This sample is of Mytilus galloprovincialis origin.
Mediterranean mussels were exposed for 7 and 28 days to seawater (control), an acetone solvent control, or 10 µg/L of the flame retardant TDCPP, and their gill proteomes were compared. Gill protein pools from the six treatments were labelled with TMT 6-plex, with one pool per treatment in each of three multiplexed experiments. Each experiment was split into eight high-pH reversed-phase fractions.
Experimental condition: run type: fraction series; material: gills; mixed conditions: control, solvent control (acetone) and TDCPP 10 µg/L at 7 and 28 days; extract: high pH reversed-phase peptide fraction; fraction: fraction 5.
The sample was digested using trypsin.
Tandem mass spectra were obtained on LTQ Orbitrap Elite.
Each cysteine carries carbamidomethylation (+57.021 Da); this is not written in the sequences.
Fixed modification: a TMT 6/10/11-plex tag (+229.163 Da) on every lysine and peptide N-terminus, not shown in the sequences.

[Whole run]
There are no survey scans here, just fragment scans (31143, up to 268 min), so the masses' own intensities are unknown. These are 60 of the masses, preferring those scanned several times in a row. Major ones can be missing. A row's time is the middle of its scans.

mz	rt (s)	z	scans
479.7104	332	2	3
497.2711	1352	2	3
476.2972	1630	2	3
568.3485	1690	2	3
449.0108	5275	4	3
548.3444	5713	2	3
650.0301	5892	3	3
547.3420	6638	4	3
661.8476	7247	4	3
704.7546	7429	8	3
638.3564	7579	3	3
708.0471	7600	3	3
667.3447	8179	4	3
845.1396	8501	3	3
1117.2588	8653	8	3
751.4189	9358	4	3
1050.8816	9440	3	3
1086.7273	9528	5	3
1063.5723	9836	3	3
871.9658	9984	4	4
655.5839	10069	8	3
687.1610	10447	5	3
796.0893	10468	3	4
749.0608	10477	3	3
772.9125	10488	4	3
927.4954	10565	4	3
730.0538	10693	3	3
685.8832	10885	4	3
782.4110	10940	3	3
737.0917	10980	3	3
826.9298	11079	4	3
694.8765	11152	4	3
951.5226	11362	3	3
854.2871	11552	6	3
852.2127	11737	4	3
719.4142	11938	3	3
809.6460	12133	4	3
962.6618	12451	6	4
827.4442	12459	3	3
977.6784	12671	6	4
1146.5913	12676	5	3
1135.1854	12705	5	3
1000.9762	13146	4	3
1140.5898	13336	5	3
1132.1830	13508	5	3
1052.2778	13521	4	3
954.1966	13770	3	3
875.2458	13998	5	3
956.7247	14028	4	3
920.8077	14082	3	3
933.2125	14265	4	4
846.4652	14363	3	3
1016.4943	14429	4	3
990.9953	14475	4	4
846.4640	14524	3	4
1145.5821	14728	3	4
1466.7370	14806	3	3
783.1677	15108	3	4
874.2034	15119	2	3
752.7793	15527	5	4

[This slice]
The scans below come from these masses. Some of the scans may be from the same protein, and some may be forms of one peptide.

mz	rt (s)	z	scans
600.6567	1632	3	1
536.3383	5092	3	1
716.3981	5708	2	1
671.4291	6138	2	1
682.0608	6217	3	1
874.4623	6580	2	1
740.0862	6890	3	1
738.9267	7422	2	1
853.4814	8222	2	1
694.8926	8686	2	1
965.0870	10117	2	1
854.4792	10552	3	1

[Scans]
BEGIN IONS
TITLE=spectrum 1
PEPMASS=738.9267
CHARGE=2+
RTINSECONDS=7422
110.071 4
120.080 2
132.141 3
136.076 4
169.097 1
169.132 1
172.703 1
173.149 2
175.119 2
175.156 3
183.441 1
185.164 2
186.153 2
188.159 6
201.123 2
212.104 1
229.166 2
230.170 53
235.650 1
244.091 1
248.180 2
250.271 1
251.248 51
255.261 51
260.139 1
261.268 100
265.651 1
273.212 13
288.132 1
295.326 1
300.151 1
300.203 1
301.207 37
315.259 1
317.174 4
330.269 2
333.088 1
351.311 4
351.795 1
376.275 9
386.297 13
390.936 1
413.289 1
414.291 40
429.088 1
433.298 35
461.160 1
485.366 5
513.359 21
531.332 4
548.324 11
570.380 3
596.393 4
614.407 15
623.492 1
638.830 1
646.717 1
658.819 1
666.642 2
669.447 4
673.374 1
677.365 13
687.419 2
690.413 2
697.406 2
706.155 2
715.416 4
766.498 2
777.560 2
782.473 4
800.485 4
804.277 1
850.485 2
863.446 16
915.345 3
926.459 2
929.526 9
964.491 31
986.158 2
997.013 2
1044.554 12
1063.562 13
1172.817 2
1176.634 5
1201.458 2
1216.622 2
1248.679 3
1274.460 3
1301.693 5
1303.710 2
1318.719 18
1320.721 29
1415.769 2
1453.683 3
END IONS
Fragment assignments:
mz,ion
376.275,y1
433.298,y2
548.324,y3
677.365,y4
863.446,y5
964.491,y6
1063.562,y7
1176.634,y8
301.207,b1
414.291,b2
513.359,b3
614.407,b4
800.485,b5
929.526,b6
1044.554,b7
596.393,b4-H2O
782.473,b5-H2O
273.212,a1
386.297,a2
485.366,a3
201.123,internal VT
260.139,internal TW-CO
288.132,internal TW
230.170,tag ion
Top candidate: AIVTWEDGK
Probability: 99%
Source protein: Lipocalin/cytosolic fatty-acid binding domain-containing protein (MGAL_10B083849, A0A8B6FCM4)

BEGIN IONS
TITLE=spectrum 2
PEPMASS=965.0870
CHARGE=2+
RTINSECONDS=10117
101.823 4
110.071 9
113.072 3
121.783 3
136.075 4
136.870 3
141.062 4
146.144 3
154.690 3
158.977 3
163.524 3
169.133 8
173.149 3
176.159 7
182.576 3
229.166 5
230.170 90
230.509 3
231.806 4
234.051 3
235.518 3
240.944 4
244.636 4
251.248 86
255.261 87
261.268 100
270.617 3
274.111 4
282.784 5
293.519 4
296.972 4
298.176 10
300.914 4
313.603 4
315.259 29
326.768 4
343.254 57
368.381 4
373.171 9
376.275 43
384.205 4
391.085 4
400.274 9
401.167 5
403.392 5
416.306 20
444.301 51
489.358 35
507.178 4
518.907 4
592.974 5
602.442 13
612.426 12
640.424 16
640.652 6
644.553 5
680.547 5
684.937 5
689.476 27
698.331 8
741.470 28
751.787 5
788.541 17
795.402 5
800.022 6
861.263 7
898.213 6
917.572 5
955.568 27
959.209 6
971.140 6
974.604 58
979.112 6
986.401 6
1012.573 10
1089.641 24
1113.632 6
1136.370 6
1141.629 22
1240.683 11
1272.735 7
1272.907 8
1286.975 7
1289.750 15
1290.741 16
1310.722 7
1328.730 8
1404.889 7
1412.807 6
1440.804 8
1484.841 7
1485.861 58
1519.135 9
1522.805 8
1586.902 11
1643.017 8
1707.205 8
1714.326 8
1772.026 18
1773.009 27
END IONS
Fragment assignments:
mz,ion
376.275,y1
489.358,y2
602.442,y3
689.476,y4
788.541,y5
974.604,y7
1089.641,y8
1289.750,y10
1485.861,y12
1586.902,y13
343.254,b1
444.301,b2
640.424,b4
741.470,b5
955.568,b7
1012.573,b8
1141.629,b9
1240.683,b10
1440.804,b12
1272.735,y10-NH3
315.259,a1
416.306,a2
612.426,a4
1113.632,a9
298.176,internal TPV
373.171,internal TVDG
401.167,internal VDGE
230.170,tag ion
Top candidate: LTPVTVDGEVSILK
Probability: 99%
Source protein: U-box domain-containing protein (MGAL_10B000890, A0A8B6HT28)

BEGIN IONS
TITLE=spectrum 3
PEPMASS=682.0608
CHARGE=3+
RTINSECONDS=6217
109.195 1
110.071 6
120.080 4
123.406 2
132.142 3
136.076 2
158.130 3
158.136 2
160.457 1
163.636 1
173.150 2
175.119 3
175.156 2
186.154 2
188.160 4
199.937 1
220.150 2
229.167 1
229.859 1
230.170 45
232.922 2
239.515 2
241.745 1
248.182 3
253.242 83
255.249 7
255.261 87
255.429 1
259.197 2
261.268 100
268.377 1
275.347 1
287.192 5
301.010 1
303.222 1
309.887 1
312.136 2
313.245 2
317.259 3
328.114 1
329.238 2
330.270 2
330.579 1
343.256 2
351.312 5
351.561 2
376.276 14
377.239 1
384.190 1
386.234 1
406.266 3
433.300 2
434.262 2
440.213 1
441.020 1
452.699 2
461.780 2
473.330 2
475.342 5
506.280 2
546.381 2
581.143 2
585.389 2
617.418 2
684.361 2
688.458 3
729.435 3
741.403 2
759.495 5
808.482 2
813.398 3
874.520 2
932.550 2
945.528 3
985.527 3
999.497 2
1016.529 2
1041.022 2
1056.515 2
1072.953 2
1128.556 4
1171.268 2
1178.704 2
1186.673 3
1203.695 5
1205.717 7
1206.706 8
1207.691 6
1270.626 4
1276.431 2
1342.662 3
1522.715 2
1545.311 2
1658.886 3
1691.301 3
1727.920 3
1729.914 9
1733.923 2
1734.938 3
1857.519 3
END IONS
Fragment assignments:
mz,ion
376.276,y1
475.342,y2
546.381,y3
617.418,y4
688.458,y5
759.495,y6
874.520,y7
287.192,b1
434.262,b2
684.361,b4
813.398,b5
259.197,a1
406.266,a2
120.080,imm F
136.076,imm Y
230.170,tag ion
Top candidate: GFYSEKDAAAAVK
Probability: 90%
Source protein: Calcium/calmodulin-dependent protein kinase type IV (MGAL_10B034650, A0A8B6F0Y2)

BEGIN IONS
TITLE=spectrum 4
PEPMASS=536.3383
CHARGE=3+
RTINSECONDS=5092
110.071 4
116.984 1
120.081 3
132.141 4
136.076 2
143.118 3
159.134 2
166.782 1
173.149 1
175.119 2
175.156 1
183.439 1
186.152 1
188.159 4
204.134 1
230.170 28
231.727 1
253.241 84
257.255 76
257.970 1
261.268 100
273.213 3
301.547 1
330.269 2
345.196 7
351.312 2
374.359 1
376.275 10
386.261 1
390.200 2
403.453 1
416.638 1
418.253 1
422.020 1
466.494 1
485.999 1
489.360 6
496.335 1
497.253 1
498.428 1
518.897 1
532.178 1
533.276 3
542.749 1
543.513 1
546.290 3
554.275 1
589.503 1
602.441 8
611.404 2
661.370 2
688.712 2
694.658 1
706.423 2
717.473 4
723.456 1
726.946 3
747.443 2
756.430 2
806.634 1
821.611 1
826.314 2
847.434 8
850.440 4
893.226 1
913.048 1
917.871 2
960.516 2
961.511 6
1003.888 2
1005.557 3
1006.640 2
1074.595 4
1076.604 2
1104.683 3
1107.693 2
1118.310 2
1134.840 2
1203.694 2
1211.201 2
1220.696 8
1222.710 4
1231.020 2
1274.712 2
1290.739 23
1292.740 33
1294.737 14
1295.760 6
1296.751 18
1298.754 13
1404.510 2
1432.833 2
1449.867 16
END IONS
Fragment assignments:
mz,ion
376.275,y1
489.360,y2
602.441,y3
717.473,y4
345.196,b1
533.276,b3
1005.557,b5
418.253,a2
230.170,tag ion
Top candidate: DTSKDILK
Probability: 90%
Source protein: Poly [ADP-ribose] polymerase (MGAL_10B083871, A0A8B6CDI4)

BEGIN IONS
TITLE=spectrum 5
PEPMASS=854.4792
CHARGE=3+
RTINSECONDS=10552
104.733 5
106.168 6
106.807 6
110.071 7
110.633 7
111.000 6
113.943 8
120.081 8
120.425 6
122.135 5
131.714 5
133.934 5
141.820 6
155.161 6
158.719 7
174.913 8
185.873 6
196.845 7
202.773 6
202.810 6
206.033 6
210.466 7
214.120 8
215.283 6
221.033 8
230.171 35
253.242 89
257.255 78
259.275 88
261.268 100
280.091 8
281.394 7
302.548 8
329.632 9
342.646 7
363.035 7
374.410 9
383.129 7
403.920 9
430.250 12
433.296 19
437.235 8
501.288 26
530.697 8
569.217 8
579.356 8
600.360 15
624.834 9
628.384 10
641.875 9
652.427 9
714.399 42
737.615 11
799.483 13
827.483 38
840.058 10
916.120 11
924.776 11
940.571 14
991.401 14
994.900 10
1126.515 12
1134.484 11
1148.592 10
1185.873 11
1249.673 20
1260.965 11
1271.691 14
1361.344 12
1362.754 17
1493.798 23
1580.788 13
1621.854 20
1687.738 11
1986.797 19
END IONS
Fragment assignments:
mz,ion
433.296,y2
1249.673,y7
1362.754,y8
1493.798,y9
1621.854,y10
430.250,b2
501.288,b3
600.360,b4
714.399,b5
827.483,b6
940.571,b7
799.483,a6
230.171,tag ion
Top candidate: AEAVNLLQMLDDNKDGK
Probability: 99%
Source protein: 45 kDa calcium-binding protein (MGAL_10B057491, A0A8B6DSQ5)

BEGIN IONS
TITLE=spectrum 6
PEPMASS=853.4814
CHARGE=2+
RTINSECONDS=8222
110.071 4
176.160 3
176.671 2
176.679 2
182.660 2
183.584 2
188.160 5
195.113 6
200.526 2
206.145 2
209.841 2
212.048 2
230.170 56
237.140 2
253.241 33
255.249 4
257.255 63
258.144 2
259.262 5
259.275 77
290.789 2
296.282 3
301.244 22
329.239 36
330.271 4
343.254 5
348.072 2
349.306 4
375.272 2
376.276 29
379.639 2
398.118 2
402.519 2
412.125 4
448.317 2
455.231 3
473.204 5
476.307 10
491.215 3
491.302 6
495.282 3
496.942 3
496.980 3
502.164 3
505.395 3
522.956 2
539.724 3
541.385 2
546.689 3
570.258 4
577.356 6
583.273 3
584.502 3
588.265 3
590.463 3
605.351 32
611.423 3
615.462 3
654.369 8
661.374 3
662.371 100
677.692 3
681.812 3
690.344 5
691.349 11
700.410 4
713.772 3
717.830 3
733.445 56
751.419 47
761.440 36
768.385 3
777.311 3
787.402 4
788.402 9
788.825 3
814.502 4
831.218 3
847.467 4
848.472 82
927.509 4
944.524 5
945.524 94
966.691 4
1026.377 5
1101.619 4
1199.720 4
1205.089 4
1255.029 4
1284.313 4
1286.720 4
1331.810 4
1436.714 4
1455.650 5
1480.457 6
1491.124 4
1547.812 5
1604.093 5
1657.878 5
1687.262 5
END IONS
Fragment assignments:
mz,ion
376.276,y1
491.302,y2
654.369,y3
751.419,y4
848.472,y5
945.524,y6
1101.619,y8
329.239,b1
476.307,b2
605.351,b3
662.371,b4
761.440,b5
927.509,y6-H2O
301.244,a1
448.317,a2
577.356,a3
733.445,a5
195.113,internal PP
455.231,internal PPPY
473.204,internal PPYD
570.258,internal PPPYD
230.170,tag ion
Top candidate: VFEGVPPPYDK
Probability: 99%
Source protein: Large ribosomal subunit protein uL13 (MGAL_10B071448, A0A8B6G7J5)

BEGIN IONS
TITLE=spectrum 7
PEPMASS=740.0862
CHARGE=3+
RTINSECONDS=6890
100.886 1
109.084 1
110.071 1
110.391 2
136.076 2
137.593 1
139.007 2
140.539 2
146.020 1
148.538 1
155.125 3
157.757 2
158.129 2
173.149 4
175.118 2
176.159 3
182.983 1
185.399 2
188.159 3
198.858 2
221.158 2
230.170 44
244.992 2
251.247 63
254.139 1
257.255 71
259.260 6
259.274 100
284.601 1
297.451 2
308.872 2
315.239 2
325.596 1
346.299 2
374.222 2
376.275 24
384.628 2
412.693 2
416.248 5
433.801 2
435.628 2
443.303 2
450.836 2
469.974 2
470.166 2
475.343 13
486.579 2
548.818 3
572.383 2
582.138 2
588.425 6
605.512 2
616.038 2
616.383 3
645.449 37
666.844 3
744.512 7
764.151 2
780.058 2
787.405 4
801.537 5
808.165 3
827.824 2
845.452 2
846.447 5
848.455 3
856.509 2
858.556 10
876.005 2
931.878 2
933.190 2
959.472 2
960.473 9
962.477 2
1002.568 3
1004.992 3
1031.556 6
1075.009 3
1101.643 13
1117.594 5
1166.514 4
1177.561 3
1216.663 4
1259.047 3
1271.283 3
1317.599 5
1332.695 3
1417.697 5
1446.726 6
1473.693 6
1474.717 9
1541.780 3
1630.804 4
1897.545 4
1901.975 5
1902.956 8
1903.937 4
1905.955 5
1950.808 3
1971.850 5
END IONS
Fragment assignments:
mz,ion
376.275,y1
475.343,y2
588.425,y3
645.449,y4
744.512,y5
801.537,y6
858.556,y7
1101.643,y10
1216.663,y11
416.248,b1
1002.568,b4
1117.594,b5
1417.697,b9
1474.717,b10
787.405,b11++
1630.804,b12
1446.726,a10
230.170,tag ion
Top candidate: WKNDDGGEGGVGLVK
Probability: 99%
Source protein: Poly [ADP-ribose] polymerase (MGAL_10B083871, A0A8B6CDI4)

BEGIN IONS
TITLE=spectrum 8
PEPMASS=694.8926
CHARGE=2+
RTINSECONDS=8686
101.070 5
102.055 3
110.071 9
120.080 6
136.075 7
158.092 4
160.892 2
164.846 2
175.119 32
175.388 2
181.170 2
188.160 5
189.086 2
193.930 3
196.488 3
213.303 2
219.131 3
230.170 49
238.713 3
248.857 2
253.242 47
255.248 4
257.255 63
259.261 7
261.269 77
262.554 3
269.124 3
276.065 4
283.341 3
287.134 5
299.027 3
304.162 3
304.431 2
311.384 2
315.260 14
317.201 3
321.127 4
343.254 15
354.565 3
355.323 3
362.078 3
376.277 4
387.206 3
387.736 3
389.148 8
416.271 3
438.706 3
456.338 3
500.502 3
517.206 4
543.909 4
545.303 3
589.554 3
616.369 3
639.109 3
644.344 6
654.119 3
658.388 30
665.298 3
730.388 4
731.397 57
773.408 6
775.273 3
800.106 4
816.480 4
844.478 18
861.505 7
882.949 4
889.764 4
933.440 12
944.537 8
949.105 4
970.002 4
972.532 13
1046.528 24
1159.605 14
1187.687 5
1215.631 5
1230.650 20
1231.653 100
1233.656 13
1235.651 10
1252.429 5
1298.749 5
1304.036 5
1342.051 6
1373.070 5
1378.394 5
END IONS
Fragment assignments:
mz,ion
175.119,y1
304.162,y2
545.303,y4
658.388,y5
773.408,y6
387.206,y6++
933.440,y7
1046.528,y8
343.254,b1
456.338,b2
616.369,b3
731.397,b4
844.478,b5
972.532,b6
158.092,y1-NH3
287.134,y2-NH3
315.260,a1
816.480,a5
944.537,a6
389.148,internal LCD
517.206,internal CDLQ
101.070,imm Q
102.055,imm E
230.170,tag ion
Top candidate: LLCDLQIER
Probability: 99%
Source protein: B box-type domain-containing protein (MGAL_10B070757, A0A8B6FTZ3)

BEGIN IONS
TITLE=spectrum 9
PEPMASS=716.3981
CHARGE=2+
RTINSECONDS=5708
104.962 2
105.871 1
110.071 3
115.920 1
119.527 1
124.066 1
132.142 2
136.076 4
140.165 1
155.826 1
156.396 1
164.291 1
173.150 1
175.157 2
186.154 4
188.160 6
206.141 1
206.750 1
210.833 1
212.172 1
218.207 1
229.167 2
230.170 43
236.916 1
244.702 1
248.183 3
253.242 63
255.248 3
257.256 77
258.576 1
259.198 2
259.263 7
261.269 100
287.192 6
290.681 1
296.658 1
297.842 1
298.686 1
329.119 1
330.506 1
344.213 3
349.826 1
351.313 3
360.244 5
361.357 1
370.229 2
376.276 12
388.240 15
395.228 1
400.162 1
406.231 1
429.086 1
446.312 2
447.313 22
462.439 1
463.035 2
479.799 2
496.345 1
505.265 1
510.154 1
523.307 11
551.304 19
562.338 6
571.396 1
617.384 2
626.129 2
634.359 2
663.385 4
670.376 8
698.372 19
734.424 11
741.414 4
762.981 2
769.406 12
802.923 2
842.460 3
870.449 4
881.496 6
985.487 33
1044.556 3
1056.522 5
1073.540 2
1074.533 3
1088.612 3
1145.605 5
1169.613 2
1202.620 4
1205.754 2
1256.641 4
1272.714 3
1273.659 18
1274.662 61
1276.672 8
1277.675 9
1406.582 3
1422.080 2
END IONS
Fragment assignments:
mz,ion
376.276,y1
447.313,y2
562.338,y3
663.385,y4
734.424,y5
881.496,y6
1044.556,y7
1145.605,y8
287.192,b1
388.240,b2
551.304,b3
698.372,b4
769.406,b5
870.449,b6
985.487,b7
1056.522,b8
370.229,b2-H2O
259.198,a1
360.244,a2
523.307,a3
670.376,a4
741.414,a5
842.460,a6
136.076,imm Y
230.170,tag ion
Top candidate: GTYFATDAK
Probability: 99%
Source protein: Poly [ADP-ribose] polymerase (MGAL_10B083871, A0A8B6CDI4)

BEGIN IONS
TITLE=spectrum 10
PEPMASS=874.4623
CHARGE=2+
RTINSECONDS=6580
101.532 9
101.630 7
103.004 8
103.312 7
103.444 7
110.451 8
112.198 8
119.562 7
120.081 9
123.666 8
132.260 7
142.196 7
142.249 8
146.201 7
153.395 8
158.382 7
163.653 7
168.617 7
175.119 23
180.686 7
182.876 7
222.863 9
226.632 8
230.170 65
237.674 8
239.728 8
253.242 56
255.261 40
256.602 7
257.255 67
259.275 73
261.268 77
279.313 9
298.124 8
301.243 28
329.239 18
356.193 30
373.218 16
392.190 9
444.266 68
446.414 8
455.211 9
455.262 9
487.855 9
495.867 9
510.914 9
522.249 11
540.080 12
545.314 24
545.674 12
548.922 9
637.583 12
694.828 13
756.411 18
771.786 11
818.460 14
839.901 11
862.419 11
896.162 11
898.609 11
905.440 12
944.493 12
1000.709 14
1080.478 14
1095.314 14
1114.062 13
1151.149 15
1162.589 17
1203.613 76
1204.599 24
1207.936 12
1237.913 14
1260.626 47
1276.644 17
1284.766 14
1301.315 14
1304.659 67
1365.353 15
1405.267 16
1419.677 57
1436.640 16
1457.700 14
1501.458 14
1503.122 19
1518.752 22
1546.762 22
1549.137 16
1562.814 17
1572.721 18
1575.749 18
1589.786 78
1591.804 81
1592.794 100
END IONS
Fragment assignments:
mz,ion
175.119,y1
373.218,y3
1203.613,y11
1304.659,y12
1419.677,y13
329.239,b1
444.266,b2
545.314,b3
756.411,b5
944.493,b7
1162.589,b9
1276.644,b10
356.193,y3-NH3
455.262,y4-NH3
301.243,a1
120.081,imm F
230.170,tag ion
Top candidate: VDTPNSTAFNVPTR
Probability: 99%
Source protein: Poly [ADP-ribose] polymerase (MGAL_10B083871, A0A8B6CDI4)

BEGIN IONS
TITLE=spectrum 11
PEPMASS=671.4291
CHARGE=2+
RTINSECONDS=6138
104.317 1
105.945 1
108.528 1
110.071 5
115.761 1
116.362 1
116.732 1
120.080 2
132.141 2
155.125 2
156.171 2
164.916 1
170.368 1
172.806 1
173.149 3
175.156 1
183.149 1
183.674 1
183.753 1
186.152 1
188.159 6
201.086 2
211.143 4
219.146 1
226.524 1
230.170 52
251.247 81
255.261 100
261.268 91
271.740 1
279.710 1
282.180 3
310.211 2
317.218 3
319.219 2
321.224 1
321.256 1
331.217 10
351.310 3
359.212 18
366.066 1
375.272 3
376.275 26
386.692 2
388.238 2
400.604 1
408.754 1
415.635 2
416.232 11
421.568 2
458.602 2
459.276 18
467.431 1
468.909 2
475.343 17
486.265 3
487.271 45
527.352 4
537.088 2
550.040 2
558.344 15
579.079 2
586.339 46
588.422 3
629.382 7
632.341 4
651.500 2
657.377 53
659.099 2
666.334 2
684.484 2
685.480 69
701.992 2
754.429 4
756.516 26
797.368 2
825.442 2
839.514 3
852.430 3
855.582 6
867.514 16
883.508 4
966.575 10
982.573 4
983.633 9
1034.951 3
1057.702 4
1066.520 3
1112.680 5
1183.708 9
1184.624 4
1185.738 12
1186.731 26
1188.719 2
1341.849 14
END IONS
Fragment assignments:
mz,ion
376.275,y1
475.343,y2
588.422,y3
685.480,y4
756.516,y5
855.582,y6
359.212,b1
416.232,b2
487.271,b3
586.339,b4
657.377,b5
754.429,b6
867.514,b7
966.575,b8
331.217,a1
388.238,a2
459.276,a3
558.344,a4
629.382,a5
839.514,a7
1341.849,precursor
183.149,internal PL-CO
211.143,internal PL
282.180,internal APL
310.211,internal PLV
230.170,tag ion
Top candidate: EGAVAPLVK
Probability: 99%
Source protein: U-box domain-containing protein (MGAL_10B000890, A0A8B6HT28)

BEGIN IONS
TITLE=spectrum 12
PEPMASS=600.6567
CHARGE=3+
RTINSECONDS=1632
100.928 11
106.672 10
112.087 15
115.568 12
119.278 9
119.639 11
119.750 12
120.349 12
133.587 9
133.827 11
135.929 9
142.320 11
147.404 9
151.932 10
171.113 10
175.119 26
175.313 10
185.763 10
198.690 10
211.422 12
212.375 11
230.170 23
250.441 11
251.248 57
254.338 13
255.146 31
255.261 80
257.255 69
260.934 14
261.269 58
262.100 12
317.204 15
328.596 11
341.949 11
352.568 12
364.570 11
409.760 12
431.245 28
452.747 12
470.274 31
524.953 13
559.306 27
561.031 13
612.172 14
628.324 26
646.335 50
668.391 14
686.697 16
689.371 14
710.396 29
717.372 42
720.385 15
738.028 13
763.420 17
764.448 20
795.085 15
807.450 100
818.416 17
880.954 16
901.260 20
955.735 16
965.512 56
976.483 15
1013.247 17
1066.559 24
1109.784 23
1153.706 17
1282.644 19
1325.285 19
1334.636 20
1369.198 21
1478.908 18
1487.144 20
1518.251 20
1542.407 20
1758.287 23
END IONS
Fragment assignments:
mz,ion
175.119,y1
470.274,y4
317.204,b1
431.245,b3
559.306,b4
646.335,b5
717.372,b6
818.416,b7
976.483,b9
255.146,y2-NH3
710.396,y6-NH3
807.450,y7-NH3
965.512,y9-NH3
1066.559,y10-NH3
628.324,b5-H2O
112.087,imm R-NH3
230.170,tag ion
Top candidate: SGGQSATGTPTRPTPR
Probability: 98%
Source protein: CDV3-like protein (MGAL_10B034411, A0A8B6FRT1)

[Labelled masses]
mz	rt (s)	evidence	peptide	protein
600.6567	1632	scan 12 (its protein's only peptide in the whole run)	SGGQSATGTPTRPTPR	CDV3-like protein (A0A8B6FRT1) (rests on one peptide)
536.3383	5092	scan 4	DTSKDILK	Poly [ADP-ribose] polymerase (A0A8B6CDI4)
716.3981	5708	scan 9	GTYFATDAK	Poly [ADP-ribose] polymerase (A0A8B6CDI4)
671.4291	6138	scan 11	EGAVAPLVK	U-box domain-containing protein (A0A8B6HT28)
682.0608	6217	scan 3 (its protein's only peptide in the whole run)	GFYSEKDAAAAVK	Calcium/calmodulin-dependent protein kinase type IV (A0A8B6F0Y2) (rests on one peptide)
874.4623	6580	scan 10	VDTPNSTAFNVPTR	Poly [ADP-ribose] polymerase (A0A8B6CDI4)
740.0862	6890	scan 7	WKNDDGGEGGVGLVK	Poly [ADP-ribose] polymerase (A0A8B6CDI4)
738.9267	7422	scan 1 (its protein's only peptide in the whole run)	AIVTWEDGK	Lipocalin/cytosolic fatty-acid binding domain-containing protein (A0A8B6FCM4) (rests on one peptide)
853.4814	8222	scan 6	VFEGVPPPYDK	Large ribosomal subunit protein uL13 (A0A8B6G7J5)
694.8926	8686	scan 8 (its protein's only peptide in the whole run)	LLCDLQIER	B box-type domain-containing protein (A0A8B6FTZ3) (rests on one peptide)
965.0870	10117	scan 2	LTPVTVDGEVSILK	U-box domain-containing protein (A0A8B6HT28)
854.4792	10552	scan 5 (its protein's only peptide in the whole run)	AEAVNLLQMLDDNKDGK	45 kDa calcium-binding protein (A0A8B6DSQ5) (rests on one peptide)

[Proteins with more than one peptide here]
- Scans 2 and 11: 2 peptides of U-box domain-containing protein (MGAL_10B000890, A0A8B6HT28). These scans cover residues 222-235 and 983-991 of its 1065 residues.
- Scans 4, 7, 9 and 10: 4 peptides of Poly [ADP-ribose] polymerase (MGAL_10B083871, A0A8B6CDI4). These scans cover residues 133-146, 173-187, 600-607 and 925-933 of its 1012 residues.